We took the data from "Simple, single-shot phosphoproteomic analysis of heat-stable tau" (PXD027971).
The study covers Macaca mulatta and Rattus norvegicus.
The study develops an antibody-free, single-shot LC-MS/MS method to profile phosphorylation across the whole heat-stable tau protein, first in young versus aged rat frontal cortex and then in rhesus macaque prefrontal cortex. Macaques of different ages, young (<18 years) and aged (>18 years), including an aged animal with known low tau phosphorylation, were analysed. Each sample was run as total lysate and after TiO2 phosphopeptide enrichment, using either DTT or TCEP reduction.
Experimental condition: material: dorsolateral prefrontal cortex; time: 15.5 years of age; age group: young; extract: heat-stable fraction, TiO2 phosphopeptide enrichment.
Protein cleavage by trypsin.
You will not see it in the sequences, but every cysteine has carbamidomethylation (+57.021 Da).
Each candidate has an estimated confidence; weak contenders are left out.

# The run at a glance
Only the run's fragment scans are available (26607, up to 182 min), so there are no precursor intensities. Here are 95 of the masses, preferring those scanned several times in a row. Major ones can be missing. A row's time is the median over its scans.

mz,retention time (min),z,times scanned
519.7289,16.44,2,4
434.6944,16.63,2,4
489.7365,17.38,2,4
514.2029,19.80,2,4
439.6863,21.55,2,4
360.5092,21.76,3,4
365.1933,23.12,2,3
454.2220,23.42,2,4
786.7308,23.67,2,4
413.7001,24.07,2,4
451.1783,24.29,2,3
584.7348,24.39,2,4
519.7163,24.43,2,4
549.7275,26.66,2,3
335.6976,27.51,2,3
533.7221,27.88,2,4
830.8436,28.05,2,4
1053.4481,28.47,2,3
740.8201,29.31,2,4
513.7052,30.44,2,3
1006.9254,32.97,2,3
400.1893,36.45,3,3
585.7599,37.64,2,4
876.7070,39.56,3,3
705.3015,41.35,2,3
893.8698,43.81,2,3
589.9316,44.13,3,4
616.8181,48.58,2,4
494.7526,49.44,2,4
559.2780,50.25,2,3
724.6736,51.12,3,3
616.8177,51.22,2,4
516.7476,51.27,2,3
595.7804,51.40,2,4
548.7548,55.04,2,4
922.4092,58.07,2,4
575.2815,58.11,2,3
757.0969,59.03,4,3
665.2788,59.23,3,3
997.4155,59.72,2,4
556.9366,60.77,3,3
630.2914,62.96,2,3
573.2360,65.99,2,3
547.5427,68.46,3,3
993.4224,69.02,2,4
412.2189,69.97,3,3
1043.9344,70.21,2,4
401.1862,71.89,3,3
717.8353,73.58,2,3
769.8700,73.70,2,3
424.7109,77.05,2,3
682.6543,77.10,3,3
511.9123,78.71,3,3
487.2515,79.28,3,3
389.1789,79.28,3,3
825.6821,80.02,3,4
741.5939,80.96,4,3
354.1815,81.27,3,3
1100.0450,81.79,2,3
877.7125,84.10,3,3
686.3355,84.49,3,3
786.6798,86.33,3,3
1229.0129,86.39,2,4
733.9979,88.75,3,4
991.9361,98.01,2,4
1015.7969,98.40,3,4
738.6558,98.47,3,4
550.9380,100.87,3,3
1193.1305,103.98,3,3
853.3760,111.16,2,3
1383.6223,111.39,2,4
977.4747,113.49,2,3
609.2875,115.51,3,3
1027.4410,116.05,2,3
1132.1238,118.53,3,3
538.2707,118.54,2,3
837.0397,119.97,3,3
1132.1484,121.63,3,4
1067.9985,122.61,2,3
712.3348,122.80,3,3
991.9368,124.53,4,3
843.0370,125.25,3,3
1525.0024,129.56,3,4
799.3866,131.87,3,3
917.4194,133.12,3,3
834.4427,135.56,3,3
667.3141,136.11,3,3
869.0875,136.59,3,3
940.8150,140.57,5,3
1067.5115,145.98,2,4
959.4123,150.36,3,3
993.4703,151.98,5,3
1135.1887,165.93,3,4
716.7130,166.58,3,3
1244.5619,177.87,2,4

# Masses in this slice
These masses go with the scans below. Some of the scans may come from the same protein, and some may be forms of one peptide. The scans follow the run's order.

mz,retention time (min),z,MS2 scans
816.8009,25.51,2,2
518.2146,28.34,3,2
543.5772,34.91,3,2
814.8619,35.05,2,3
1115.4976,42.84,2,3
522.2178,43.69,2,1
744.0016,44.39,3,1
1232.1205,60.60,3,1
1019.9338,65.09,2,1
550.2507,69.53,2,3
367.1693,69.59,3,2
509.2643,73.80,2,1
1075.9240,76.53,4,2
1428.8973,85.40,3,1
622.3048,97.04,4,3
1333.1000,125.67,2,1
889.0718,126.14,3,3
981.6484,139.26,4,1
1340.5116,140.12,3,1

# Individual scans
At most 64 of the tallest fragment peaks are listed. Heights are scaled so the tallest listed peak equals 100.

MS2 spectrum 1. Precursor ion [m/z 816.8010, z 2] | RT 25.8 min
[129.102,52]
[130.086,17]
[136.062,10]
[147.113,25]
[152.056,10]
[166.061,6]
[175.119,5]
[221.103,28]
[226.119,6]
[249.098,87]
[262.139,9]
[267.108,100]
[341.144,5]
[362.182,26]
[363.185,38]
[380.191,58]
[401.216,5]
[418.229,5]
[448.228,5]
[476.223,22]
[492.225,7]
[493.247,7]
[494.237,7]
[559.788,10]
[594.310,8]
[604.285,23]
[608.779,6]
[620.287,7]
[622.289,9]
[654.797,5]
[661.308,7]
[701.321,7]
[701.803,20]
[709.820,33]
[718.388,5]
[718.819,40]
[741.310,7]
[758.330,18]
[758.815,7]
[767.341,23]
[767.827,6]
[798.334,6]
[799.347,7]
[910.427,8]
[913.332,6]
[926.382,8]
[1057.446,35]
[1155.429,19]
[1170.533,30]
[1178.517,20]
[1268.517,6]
Top hit: EHLNQGS(+79.97)S(+79.97)QETDK
Estimated confidence: 0.99
From: Secretogranin-2 (SCG2, F6ZTY9)
Identified fragments: b_2 267.11, b_2-18 249.10, b_3 380.19, y_1-18 129.10, y_3 363.19, b_3-18 362.18, y_1 147.11, b_5-18 604.29, b_4-18 476.22, y_10-98 1155.43, y_1-17 130.09, y_2 262.14, b_5 622.29, internal-HLNQ 493.25, b_6-18 661.31, y_4 492.23, b_4 494.24, y_5 620.29, y_11-98 1268.52, y_8-98 913.33

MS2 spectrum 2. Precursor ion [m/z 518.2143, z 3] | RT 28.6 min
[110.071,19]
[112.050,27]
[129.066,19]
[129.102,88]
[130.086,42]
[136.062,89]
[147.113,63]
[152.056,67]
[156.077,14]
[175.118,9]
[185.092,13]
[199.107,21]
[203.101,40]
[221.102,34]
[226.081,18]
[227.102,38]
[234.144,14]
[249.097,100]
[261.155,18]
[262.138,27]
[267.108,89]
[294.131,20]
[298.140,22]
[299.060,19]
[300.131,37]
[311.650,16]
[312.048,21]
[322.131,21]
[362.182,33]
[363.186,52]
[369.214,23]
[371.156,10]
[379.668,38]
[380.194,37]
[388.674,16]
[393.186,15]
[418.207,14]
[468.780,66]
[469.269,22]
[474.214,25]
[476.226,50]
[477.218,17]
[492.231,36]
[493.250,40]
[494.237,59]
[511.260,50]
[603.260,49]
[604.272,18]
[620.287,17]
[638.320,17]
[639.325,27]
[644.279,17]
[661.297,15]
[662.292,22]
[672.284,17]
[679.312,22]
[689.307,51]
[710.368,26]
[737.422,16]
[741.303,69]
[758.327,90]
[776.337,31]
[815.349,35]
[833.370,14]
Against scan 1, the neutral mass is about 79.97 Da lighter. Shared peaks include scan 1's b_2, b_3, b_4, y_1, y_2, y_3, y_4 and y_5.
Top hit: EHLNQGSS(+79.97)QETDK
Estimated confidence: 0.75
Alternative assignments: EHLNQGS(+79.97)SQETDK - 0.20
Same sequence; the site is what is uncertain.
From: Secretogranin-2 (SCG2, F6ZTY9)
Identified fragments under the best match: b_2-18 249.10, b_2 267.11, y_1-18 129.10, y_1 147.11, b_4 494.24, y_3 363.19, y_6-98 689.31, b_4-18 476.23, y_5-17 603.26, y_1-17 130.09, internal-HLNQ 493.25, internal-NQG 300.13, b_3 380.19, y_4 492.23, b_3-18 362.18, y_7-98 776.34, y_2 262.14, y_4-18 474.21, b_6-17 662.29, b_6 679.31, H immonium 110.07, b_5-18 604.27, y_5 620.29, b_5^2 311.65, y_7-98^2 388.67, b_6-18 661.30, y_8-98 833.37

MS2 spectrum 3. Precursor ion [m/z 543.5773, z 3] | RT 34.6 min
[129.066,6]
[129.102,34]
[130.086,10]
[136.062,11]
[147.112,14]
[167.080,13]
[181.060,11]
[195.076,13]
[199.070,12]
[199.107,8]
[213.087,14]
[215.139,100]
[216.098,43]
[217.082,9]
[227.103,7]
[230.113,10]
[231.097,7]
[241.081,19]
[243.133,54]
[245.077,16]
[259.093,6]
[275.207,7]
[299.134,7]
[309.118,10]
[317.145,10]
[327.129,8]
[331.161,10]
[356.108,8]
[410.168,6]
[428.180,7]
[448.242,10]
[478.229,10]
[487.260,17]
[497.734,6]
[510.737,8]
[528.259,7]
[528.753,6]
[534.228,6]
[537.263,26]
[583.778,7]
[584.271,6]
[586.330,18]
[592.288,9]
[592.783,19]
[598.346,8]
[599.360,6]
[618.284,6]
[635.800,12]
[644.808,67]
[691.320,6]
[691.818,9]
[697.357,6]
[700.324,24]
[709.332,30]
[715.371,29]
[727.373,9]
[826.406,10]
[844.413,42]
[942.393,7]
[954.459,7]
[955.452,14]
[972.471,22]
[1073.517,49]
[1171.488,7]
Top hit: IESQTQEEVRDS(+79.97)K
Estimated confidence: 0.99
From: Secretogranin-2 (SCG2, F6ZTY9)
Identified fragments: a_2 215.14, y_11-98^2 644.81, b_2 243.13, y_9-98 1073.52, internal-SQ 216.10, y_7-98 844.41, y_1-18 129.10, y_12-98^2 709.33, y_6-98 715.37, y_9-98^2 537.26, y_8-98 972.47, internal-EE-18 241.08, y_5-98 586.33, y_4-98 487.26, y_1 147.11, internal-ES-18 199.07, internal-QT 230.11, internal-SQT 317.15, y_1-17 130.09, y_3-98 331.16, internal-ES 217.08, b_10-17^2 592.29, internal-SQT-18 299.13, internal-EE-28 231.10, y_7 942.39, y_9 1171.49, internal-EE 259.09

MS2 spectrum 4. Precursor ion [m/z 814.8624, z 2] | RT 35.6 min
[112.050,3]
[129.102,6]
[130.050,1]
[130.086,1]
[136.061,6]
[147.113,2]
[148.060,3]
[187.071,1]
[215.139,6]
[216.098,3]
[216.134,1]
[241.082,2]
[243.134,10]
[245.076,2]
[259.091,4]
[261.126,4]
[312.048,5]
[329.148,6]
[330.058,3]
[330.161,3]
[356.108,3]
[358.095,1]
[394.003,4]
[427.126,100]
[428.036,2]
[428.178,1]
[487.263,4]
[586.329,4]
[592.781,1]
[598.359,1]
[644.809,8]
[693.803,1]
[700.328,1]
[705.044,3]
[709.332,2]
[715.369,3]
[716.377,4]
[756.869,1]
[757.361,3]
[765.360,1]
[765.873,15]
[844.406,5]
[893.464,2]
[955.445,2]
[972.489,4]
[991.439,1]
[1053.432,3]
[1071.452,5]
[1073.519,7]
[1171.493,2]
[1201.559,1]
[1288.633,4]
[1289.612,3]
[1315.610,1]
The same neutral mass as scan 3, at another charge. Recurring here: that scan's b_2, y_1 and y_9.
Top hit: IESQTQEEVRDS(+79.97)K
Estimated confidence: 0.99
From: Secretogranin-2 (SCG2, F6ZTY9)
Identified fragments: prec-98^2 765.87, b_2 243.13, y_11-98^2 644.81, y_9-98 1073.52, a_2 215.14, y_1-18 129.10, y_7-98 844.41, y_5-98 586.33, y_4-98 487.26, y_6-98 715.37, b_3 330.16, y_8-17 1053.43, y_9 1171.49, y_12-98^2 709.33, y_1 147.11, y_11^2 693.80, y_2-98 216.13, b_11 1315.61, y_1-17 130.09

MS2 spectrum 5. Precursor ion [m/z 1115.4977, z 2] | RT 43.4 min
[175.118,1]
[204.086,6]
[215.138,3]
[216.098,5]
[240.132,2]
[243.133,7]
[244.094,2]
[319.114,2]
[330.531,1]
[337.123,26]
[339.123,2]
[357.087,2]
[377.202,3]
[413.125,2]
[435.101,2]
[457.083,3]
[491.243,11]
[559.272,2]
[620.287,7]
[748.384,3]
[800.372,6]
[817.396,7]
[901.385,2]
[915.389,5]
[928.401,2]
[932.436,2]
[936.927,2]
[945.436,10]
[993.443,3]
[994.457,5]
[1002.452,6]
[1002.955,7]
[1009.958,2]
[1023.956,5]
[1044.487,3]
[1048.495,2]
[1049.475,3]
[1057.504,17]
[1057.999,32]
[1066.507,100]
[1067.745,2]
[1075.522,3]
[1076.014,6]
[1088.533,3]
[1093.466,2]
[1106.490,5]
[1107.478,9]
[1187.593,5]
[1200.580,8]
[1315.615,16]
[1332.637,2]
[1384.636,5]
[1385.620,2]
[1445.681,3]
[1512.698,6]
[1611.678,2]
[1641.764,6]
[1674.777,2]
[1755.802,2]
Relative to scan 4, the neutral mass is about 601.27 Da heavier. The peaks in common include scan 4's b_2 and b_11. Shifted by that mass: scan 4's y_1 to 748.38 (y_6 here).
Top hit: IESQTQEEVRDS(+79.97)KENTEK
Estimated confidence: 0.99
From: Secretogranin-2 (SCG2, F6ZTY9)
Identified fragments: prec-98^2 1066.51, b_11 1315.62, y_4 491.24, y_16-98^2 945.44, b_10 1200.58, y_7-98 817.40, b_2 243.13, y_5 620.29, b_14-98 1641.76, prec-18^2 1106.49, y_10-98 1187.59, internal-SQ 216.10, y_7 915.39, b_12-98 1384.64, y_6 748.38, b_9 1044.49, a_2 215.14, y_3 377.20, y_12-98 1445.68, y_9-98 1088.53, b_17-98^2 993.44, b_5 559.27, y_17-98^2 1009.96, b_8-17 928.40, y_14-98 1674.78, b_15-98 1755.80, y_8-98 932.44, internal-EN 244.09

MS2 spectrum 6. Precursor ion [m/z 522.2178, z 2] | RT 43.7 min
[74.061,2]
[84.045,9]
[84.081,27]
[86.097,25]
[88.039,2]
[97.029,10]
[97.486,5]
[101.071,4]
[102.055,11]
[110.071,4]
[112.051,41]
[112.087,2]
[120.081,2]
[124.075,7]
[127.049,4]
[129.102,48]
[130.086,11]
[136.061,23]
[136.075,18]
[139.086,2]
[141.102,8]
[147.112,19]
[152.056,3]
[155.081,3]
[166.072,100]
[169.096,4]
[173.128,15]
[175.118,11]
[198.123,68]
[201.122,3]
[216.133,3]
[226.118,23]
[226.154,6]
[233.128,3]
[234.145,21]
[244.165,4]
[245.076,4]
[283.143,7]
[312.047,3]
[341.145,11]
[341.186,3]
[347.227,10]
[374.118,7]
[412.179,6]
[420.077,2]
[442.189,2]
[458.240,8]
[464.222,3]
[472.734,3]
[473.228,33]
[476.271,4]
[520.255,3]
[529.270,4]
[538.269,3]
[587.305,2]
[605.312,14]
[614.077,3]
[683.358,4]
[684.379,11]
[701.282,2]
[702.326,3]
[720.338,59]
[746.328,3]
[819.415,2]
Top hit: GS(+79.97)VDEELSK
Estimated confidence: 0.99
From: Protein phosphatase 1 regulatory inhibitor subunit 2 (PPP1R2, F6T1H7)
Identified fragments: y_6 720.34, y_1-18 129.10, prec-98^2 473.23, K-17 immonium 84.08, L/I immonium 86.10, b_3-98 226.12, y_2 234.15, y_1 147.11, y_5 605.31, y_1-17 130.09, E immonium 102.06, b_4-98 341.15, y_3 347.23, E-18 immonium 84.05, internal-DEE 374.12, y_4 476.27, b_2-98 127.05, y_6-18 702.33, y_2-18 216.13, D immonium 88.04, y_5-18 587.31

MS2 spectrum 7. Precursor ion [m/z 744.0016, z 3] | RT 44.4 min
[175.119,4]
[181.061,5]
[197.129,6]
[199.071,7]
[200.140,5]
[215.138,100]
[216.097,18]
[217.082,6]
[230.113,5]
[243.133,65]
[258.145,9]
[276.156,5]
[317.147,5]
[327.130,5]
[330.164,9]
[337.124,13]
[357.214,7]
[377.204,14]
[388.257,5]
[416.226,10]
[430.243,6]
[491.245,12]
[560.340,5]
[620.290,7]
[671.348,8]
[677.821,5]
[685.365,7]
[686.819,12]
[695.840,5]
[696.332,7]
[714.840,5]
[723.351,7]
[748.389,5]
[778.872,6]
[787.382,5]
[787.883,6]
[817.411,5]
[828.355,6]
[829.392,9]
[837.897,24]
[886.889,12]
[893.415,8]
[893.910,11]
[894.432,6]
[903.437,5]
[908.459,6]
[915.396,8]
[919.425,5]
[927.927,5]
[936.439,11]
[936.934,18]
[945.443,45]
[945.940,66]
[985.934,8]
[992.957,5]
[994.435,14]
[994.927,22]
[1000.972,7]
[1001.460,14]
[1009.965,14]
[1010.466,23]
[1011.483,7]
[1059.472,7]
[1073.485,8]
Same neutral mass as scan 5, in a different charge state. Recurring here: scan 5's b_2, y_3, y_4, y_5, y_6 and y_7.
Top hit: IESQTQEEVRDS(+79.97)KENTEK
Estimated confidence: 0.98
From: Secretogranin-2 (SCG2, F6ZTY9)
Identified fragments: a_2 215.14, y_16-98^2 iso1 945.94, b_2 243.13, y_16-98^2 945.44, y_14-98^2 837.90, y_17-98^2 iso1 1010.47, y_16^2 iso1 994.93, internal-SQ 216.10, y_3 377.20, y_16^2 994.44, y_17-98^2 1009.97, y_14^2 886.89, y_4 491.25, b_3 330.16, y_2-18 258.15, y_16-17^2 985.93, y_7 915.40, y_12-98^2 723.35, internal-ES-18 199.07, y_5 620.29, y_13-98^2 iso1 787.88, internal-ES 217.08, y_13-98^2 787.38, internal-QT 230.11, internal-SQT 317.15, y_7-98 817.41, y_2 276.16, y_6 748.39

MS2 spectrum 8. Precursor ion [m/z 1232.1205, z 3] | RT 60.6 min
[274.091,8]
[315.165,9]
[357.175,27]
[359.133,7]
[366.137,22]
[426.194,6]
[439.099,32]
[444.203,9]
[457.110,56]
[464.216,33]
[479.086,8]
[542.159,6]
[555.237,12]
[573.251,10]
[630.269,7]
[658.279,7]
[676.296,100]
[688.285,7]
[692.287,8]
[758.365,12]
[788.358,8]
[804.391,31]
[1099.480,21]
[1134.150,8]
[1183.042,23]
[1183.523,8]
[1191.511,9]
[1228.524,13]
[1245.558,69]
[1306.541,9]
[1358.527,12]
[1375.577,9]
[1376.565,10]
Top hit: none found

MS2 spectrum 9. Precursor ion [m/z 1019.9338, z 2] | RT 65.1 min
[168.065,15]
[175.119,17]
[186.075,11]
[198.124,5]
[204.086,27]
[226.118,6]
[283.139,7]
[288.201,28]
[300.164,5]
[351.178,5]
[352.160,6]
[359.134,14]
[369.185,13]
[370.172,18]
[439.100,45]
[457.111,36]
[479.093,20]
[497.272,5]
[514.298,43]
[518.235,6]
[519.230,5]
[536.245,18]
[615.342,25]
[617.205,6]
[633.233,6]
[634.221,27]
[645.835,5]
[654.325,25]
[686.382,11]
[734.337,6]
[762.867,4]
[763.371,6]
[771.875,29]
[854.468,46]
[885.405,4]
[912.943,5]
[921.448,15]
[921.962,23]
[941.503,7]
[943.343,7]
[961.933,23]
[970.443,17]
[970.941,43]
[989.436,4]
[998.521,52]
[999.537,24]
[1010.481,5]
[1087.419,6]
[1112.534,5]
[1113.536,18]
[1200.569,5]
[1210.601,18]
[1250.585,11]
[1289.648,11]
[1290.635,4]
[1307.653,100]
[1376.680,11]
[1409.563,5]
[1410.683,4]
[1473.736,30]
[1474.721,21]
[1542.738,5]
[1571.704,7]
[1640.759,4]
Top hit: none found

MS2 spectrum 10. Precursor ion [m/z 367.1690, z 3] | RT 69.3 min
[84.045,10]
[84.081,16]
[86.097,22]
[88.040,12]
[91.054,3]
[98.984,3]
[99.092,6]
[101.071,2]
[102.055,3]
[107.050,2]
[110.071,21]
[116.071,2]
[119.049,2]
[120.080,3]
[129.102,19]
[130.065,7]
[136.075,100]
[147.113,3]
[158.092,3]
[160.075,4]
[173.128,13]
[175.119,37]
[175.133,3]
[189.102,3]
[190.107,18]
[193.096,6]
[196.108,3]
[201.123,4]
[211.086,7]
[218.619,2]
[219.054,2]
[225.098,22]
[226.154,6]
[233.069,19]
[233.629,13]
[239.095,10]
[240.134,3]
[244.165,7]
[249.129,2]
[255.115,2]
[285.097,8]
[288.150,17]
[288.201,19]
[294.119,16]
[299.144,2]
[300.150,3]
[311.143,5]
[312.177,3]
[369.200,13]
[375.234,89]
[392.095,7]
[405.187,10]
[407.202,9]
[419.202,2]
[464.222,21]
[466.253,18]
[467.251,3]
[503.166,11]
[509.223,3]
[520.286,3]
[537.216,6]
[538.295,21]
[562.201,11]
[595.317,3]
Top hit: SHS(+79.97)IGYSIR
Estimated confidence: 0.95
From: TPD52 like 1 (TPD52L1, A0A5F8APT0)
Identified fragments: Y immonium 136.08, y_3 375.23, y_1 175.12, L/I immonium 86.10, b_2 225.10, y_4 538.30, H immonium 110.07, b_5-98 464.22, y_2 288.20, b_3-98 294.12, internal-SI-28 173.13, b_5 562.20, b_4-98 407.20, b_3 392.10, internal-SI 201.12, y_1-17 158.09, y_4-18 520.29, y_5 595.32

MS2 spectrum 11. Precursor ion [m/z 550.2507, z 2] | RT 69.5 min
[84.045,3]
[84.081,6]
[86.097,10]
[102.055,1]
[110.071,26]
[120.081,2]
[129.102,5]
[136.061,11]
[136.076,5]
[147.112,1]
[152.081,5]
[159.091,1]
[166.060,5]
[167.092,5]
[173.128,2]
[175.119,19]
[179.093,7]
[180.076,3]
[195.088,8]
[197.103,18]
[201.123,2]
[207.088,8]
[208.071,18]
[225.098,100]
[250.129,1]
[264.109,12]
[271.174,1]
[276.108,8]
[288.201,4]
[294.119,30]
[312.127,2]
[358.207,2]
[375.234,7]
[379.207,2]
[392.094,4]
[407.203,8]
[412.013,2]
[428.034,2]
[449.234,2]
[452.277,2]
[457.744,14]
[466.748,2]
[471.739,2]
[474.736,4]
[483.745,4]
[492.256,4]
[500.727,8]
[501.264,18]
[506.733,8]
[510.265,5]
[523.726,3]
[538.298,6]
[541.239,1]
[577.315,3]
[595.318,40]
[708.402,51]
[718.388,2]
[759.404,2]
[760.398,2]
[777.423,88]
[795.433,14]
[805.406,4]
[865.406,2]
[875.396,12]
The same neutral mass as scan 10, in a different charge state and at about the same time. Recurring here: scan 10's b_2, b_3, y_1, y_2, y_3, y_4 and y_5.
Top hit: SHS(+79.97)IGYSIR
Estimated confidence: 0.99
From: TPD52 like 1 (TPD52L1, A0A5F8APT0)
Identified fragments: b_2 225.10, y_7-98 777.42, y_6 708.40, y_5 595.32, b_3-98 294.12, H immonium 110.07, y_1 175.12, a_2 197.10, prec-98^2 501.26, y_8-98^2 457.74, y_7 875.40, L/I immonium 86.10, b_4-98 407.20, b_2-18 207.09, y_8^2 506.73, y_3 375.23, y_4 538.30, Y immonium 136.08, b_3 392.09, y_2 288.20, internal-SI 201.12, internal-SI-28 173.13, y_3-17 358.21, prec-18^2 541.24, y_2-17 271.17

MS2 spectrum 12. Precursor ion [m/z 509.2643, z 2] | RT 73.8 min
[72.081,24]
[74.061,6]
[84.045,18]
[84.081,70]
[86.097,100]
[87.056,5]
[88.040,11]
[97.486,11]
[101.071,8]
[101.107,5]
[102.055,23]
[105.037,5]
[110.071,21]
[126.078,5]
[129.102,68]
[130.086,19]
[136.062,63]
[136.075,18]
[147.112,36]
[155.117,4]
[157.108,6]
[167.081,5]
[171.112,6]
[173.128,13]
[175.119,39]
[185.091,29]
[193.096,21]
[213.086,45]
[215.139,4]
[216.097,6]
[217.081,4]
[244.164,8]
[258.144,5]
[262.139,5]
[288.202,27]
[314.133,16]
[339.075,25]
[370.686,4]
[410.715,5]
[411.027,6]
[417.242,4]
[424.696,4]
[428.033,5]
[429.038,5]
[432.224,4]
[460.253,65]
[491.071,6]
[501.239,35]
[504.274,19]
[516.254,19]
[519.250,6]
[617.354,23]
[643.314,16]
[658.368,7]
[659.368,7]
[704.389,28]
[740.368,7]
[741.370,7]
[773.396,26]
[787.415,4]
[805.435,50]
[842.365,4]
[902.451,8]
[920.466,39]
Top hit: PDTSLSELR
Estimated confidence: 0.99
From: Leucine-rich repeat flightless-interacting protein 2 (LRRFIP2, A0A1D5R5D4)
Identified fragments: L/I immonium 86.10, y_7 805.44, b_2 213.09, y_8 920.47, y_1 175.12, a_2 185.09, y_6 704.39, y_2 288.20, y_5 617.35, E immonium 102.06, y_4 504.27, E-18 immonium 84.05, b_3 314.13, D immonium 88.04, y_8-18 902.45, T immonium 74.06, y_1-18 157.11, y_7-18 787.42, y_3 417.24

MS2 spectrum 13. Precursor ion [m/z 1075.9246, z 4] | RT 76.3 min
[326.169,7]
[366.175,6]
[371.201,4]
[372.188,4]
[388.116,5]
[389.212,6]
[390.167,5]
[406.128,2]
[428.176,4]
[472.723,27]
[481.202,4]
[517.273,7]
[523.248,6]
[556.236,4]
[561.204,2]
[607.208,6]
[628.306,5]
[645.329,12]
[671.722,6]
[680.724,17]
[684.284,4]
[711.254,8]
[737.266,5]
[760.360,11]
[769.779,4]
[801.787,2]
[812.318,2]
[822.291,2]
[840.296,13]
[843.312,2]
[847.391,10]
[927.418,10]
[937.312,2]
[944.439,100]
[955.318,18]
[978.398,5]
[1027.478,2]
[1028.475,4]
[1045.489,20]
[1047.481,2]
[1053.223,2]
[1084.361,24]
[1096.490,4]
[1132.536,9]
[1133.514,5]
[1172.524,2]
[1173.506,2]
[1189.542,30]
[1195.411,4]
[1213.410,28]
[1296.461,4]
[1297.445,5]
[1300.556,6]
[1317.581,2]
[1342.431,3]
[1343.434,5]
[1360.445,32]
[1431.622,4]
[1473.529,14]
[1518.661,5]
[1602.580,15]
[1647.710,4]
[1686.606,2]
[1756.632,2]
Top hit: DLHDDDEDEEM(+15.99)LETADGESM(+15.99)NTEESNQGSTPSDQQQNK
Estimated confidence: 0.99
From: Protein phosphatase 1 regulatory inhibitor subunit 2 (PPP1R2, F6T1H7)
Identified fragments: y_8 944.44, b_11 1360.45, y_11 1189.54, b_10 1213.41, y_8^2 472.72, b_9 1084.36, y_9 1045.49, b_8 955.32, b_11^2 680.72, b_13 1602.58, b_12 1473.53, b_7 840.30, y_5 645.33, y_6 760.36, y_8-17 927.42, y_7 847.39, b_6 711.25, y_4 517.27, b_10^2 607.21, y_9^2 523.25, y_3 389.21, y_12-17 1300.56, b_11-18^2 671.72, b_3 366.18, internal-EM(+15.99)L 390.17, internal-EEM(+15.99)-18 388.12, y_5-17 628.31, y_14 1518.66, b_11-18 iso1 1343.43, b_12^2 737.27, b_4 481.20, b_10-18 1195.41, y_13 1431.62, y_3-17 372.19, internal-PSDQ 428.18, y_15 1647.71, y_3-18 371.20, internal-PSDQQ 556.24, b_11-18 1342.43, internal-EEM(+15.99) 406.13, y_11-17 1172.52, b_7-18 822.29, b_13^2 801.79, b_15-18 1756.63, y_9-18 1027.48, b_8-18 937.31, b_14-18^2 843.31, y_12 1317.58

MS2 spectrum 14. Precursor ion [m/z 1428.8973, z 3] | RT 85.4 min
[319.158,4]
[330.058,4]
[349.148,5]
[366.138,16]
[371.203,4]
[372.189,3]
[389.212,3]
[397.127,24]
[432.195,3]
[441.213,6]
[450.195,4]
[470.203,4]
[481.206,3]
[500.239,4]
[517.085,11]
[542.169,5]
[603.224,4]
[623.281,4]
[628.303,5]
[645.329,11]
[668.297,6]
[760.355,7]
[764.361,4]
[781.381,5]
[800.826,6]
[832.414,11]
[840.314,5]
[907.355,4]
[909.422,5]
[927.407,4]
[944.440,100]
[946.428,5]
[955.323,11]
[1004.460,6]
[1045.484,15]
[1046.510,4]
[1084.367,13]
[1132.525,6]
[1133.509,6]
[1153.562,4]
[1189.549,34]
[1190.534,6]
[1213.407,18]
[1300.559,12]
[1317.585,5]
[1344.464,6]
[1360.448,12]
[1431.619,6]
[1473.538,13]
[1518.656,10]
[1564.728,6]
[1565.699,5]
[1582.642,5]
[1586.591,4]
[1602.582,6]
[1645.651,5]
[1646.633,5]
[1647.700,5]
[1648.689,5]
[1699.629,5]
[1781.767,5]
Relative to scan 13, this peptide measures about 16.00 Da lighter. Shared peaks include scan 13's y_6, y_8, y_9, y_11, y_12, y_13, y_14 and y_15.
Top hit: DLHDDDEDEEM(+15.99)LETADGESMNTEESNQGSTPSDQQQNK
Estimated confidence: 0.95
From: Protein phosphatase 1 regulatory inhibitor subunit 2 (PPP1R2, F6T1H7)
Identified fragments: y_8 944.44, y_11 1189.55, b_10 1213.41, y_9 1045.48, b_9 1084.37, b_12 1473.54, y_12-17 1300.56, b_11 1360.45, y_5 645.33, b_8 955.32, y_14 1518.66, y_6 760.36, b_13 1602.58, y_13 1431.62, y_10 1132.53, y_12 1317.59, b_7 840.31, y_15 1647.70, y_5-17 628.30, y_8-17 927.41, y_4-17 500.24, y_3-18 371.20, y_3 389.21, b_4 481.21, y_3-17 372.19

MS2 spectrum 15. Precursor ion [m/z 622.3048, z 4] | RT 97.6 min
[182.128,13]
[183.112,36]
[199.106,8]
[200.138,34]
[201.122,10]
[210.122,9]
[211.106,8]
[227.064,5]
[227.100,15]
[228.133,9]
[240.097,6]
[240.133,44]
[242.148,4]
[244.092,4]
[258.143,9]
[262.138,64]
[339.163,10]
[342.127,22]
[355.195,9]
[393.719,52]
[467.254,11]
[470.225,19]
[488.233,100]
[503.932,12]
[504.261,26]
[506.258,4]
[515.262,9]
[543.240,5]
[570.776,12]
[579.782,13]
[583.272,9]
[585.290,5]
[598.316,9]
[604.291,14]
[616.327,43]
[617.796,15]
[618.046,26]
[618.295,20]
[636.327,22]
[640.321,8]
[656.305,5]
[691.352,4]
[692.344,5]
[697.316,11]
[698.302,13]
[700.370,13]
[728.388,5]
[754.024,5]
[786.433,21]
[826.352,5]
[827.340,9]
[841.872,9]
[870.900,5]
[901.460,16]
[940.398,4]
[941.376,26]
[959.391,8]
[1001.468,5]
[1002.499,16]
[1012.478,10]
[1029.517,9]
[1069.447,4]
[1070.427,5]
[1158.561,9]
Top hit: not identified
Seems to contain ions of: QVEKNDEDQKIEQDGIKPEDK (4+, m/z 622.06): b_2 228.13, y_2 262.14, y_4 488.23, y_5 616.33, y_7 786.43, y_8 901.46, y_9 1029.52, y_10 1158.56

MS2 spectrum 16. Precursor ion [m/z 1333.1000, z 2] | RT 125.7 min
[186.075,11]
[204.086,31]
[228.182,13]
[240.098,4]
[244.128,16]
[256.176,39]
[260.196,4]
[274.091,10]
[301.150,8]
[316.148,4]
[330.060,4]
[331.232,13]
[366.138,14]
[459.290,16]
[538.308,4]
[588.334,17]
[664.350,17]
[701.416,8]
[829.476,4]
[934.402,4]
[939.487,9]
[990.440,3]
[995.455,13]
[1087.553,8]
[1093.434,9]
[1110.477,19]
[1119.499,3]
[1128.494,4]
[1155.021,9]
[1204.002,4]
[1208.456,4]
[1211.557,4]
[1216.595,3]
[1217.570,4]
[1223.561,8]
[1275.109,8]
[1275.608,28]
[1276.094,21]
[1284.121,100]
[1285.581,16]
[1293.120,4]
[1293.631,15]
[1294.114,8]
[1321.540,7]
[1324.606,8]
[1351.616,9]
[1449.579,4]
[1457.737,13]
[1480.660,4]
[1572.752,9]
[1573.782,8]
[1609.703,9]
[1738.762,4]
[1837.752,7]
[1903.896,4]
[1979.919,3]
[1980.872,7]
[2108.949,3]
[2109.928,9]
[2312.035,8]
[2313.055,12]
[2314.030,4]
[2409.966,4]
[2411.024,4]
Top hit: RVPGQGS(+79.97)SEDDLQEEEQIEQAIK
Estimated confidence: 0.85
Alternative assignments: RVPGQGSS(+79.97)EDDLQEEEQIEQAIK - 0.10
Same sequence; the site is what is uncertain.
From: Secretogranin-2 (SCG2, F6ZTY9)
Identified fragments under the best match: prec-98^2 1284.12, b_2 256.18, b_11-98 1110.48, y_5 588.33, b_7-98 664.35, y_4 459.29, a_2 228.18, y_3 331.23, y_12 1457.74, b_10-98 995.46, y_21-98 iso1 2313.06, b_10 1093.43, b_13-98 1351.62, y_13 1572.75, b_15-98 1609.70, y_9 1087.55, b_12-98 1223.56, y_6 701.42, y_21-98 2312.04, b_12 1321.54, b_11 1208.46, b_14-98 1480.66, y_7 829.48, y_2 260.20, b_5 538.31, y_16 1903.90, b_16-98 1738.76, y_19^2 1128.49, b_13 1449.58, y_10 1216.60, b_19-98 2108.95, b_18-98^2 990.44

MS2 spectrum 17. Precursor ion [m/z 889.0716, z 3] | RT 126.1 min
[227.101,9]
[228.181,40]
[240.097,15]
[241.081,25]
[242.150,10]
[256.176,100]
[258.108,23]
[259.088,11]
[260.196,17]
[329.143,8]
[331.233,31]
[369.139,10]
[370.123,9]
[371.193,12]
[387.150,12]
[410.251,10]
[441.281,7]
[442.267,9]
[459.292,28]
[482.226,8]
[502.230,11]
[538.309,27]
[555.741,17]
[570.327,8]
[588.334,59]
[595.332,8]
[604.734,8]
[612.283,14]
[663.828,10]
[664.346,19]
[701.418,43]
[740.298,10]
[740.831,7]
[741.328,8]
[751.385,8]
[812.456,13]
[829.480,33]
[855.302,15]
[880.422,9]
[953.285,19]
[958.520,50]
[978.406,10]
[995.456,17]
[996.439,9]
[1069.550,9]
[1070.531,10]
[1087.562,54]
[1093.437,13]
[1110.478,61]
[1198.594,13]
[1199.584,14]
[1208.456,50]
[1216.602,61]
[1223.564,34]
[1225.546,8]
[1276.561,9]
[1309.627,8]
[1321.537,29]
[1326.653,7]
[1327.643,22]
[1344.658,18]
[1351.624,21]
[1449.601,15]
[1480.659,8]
Same neutral mass as scan 16, in a different charge state and at about the same time. The peaks in common include scan 16's y_2, y_3, y_4, y_5, y_6, y_7, y_9 and y_10.
Top hit: RVPGQGS(+79.97)SEDDLQEEEQIEQAIK
Estimated confidence: 0.75
Alternative assignments: RVPGQGSS(+79.97)EDDLQEEEQIEQAIK - 0.20
Same sequence; the site is what is uncertain.
From: Secretogranin-2 (SCG2, F6ZTY9)
Identified fragments under the best match: b_2 256.18, y_10 1216.60, b_11-98 1110.48, y_5 588.33, y_9 1087.56, b_11 1208.46, y_8 958.52, y_6 701.42, a_2 228.18, b_12-98 1223.56, y_7 829.48, y_3 331.23, b_12 1321.54, y_4 459.29, b_5 538.31, internal-QE 258.11, y_11-17 1327.64, b_13-98 1351.62, b_7-98 664.35, y_11 1344.66, y_2 260.20, b_11-98^2 555.74, b_10-98 995.46, internal-QE-18 240.10, b_13 1449.60, y_10-17 1199.58, b_12-98^2 612.28, y_10-18 1198.59, y_7-17 812.46, b_10 1093.44, internal-QEE 387.15, internal-LQE 371.19, y_9-17 1070.53, b_9 978.41, internal-QEE-18 369.14, y_11-18^2 663.83, b_4 410.25, internal-LQ 242.15, b_9-98 880.42, y_4-17 442.27, y_9-18 1069.55, b_8-98 751.39, internal-EQA 329.14, b_6 595.33, b_11^2 604.73, y_5-18 570.33, b_14-98^2 iso1 741.33, b_14-98 1480.66, y_4-18 441.28, y_11-18 1326.65, b_14-98^2 740.83

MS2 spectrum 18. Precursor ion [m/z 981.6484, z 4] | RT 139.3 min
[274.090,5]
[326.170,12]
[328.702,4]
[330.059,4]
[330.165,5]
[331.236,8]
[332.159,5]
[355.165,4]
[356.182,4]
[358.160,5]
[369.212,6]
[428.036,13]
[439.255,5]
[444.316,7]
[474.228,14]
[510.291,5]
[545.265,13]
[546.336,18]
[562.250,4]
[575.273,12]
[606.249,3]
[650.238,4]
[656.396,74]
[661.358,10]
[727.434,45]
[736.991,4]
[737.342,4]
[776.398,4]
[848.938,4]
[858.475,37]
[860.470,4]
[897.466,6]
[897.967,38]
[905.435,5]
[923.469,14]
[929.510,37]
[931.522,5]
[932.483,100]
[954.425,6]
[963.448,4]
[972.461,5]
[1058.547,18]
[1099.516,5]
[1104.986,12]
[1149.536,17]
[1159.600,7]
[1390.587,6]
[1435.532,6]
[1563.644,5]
Top hit: IDEPST(+79.97)PYHSMMGDDEDACSDTETTEAMAPDILAK
Estimated confidence: 0.30
Alternative assignments: IDEPSTPYHS(+79.97)MMGDDEDACSDTETTEAMAPDILAK - 0.20; IDEPS(+79.97)TPYHSMMGDDEDACSDTETTEAMAPDILAK - 0.15; IDEPSTPYHSMMGDDEDACS(+79.97)DTETTEAMAPDILAK - 0.10; anything else - 0.25
Same sequence; the site is what is uncertain.
From: Protein phosphatase 1 regulatory inhibitor subunit 2 (PPP1R2, F6T1H7), if the peptide is right
Identified fragments under the best match: y_6 656.40, y_7 727.43, y_8 858.48, y_9 929.51, y_10 1058.55, internal-PDI 326.17, y_3 331.24, y_11 1159.60, y_4 444.32, internal-PDIL 439.26, b_3 358.16, internal-PDILA 510.29, a_3 330.17, y_6^2 328.70

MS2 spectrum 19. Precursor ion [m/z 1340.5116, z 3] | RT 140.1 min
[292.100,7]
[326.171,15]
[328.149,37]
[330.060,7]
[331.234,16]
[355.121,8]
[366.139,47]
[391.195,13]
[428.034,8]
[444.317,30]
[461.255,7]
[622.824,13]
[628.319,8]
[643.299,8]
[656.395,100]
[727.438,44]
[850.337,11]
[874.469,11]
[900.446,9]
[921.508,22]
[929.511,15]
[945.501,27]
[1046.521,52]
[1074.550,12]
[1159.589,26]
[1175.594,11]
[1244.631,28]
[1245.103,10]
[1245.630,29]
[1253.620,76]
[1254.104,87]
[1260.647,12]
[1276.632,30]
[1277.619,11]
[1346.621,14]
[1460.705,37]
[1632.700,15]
Top hit: IDEPS(+79.97)T(+79.97)PYHSMMGDDEDACSDTETTEAM(+15.99)APDILAK
Estimated confidence: 0.15
Alternative assignments: IDEPST(+79.97)PYHSMMGDDEDACS(+79.97)DTETTEAM(+15.99)APDILAK - 0.10; IDEPSTPYHS(+79.97)MMGDDEDACS(+79.97)DTETTEAM(+15.99)APDILAK - 0.10; IDEPST(+79.97)PYHS(+79.97)MMGDDEDACSDTETTEAM(+15.99)APDILAK - 0.10; anything else - 0.55
Same sequence; the site is what is uncertain.
From: Protein phosphatase 1 regulatory inhibitor subunit 2 (PPP1R2, F6T1H7), if the peptide is right
Identified fragments under the best match: y_6 656.40, y_7 727.44, y_12 1276.63, y_4 444.32, y_9 945.50, y_3 331.23, internal-PDI 326.17, y_10 1074.55, y_8 874.47, y_11 1175.59

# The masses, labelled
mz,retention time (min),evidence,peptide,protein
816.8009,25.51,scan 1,EHLNQGS(+79.97)S(+79.97)QETDK,SCG2
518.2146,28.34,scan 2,EHLNQGSS(+79.97)QETDK (site uncertain),SCG2
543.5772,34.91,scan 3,IESQTQEEVRDS(+79.97)K,SCG2
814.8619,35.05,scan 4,IESQTQEEVRDS(+79.97)K,SCG2
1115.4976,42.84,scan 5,IESQTQEEVRDS(+79.97)KENTEK,SCG2
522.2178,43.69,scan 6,GS(+79.97)VDEELSK,PPP1R2
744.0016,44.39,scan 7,IESQTQEEVRDS(+79.97)KENTEK,SCG2
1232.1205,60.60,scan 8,unknown,-
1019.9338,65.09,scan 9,unknown,-
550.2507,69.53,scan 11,SHS(+79.97)IGYSIR,TPD52L1
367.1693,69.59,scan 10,SHS(+79.97)IGYSIR,TPD52L1
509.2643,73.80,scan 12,PDTSLSELR,LRRFIP2
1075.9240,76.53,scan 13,DLHDDDEDEEM(+15.99)LETADGESM(+15.99)NTEESNQGSTPSDQQQNK,PPP1R2
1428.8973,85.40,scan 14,DLHDDDEDEEM(+15.99)LETADGESMNTEESNQGSTPSDQQQNK,PPP1R2
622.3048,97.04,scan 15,unknown,-
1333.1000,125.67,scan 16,RVPGQGS(+79.97)SEDDLQEEEQIEQAIK (site uncertain),SCG2
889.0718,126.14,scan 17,RVPGQGS(+79.97)SEDDLQEEEQIEQAIK (site uncertain),SCG2
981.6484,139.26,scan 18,IDEPST(+79.97)PYHSMMGDDEDACSDTETTEAMAPDILAK (only a guess),"PPP1R2, if the peptide is right"
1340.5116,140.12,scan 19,IDEPS(+79.97)T(+79.97)PYHSMMGDDEDACSDTETTEAM(+15.99)APDILAK (only a guess),"PPP1R2, if the peptide is right"

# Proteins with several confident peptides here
- Scans 1, 2, 3, 4, 5, 7, 16 and 17: 4 peptides of Secretogranin-2 (SCG2, F6ZTY9). These scans cover residues 257-274 and 526-561 of its 617 residues.
- Scans 6, 13 and 14: 2 peptides of Protein phosphatase 1 regulatory inhibitor subunit 2 (PPP1R2, F6T1H7). These scans cover residues 34-42 and 164-201 of its 205 residues. Scans 18 and 19 may belong here too.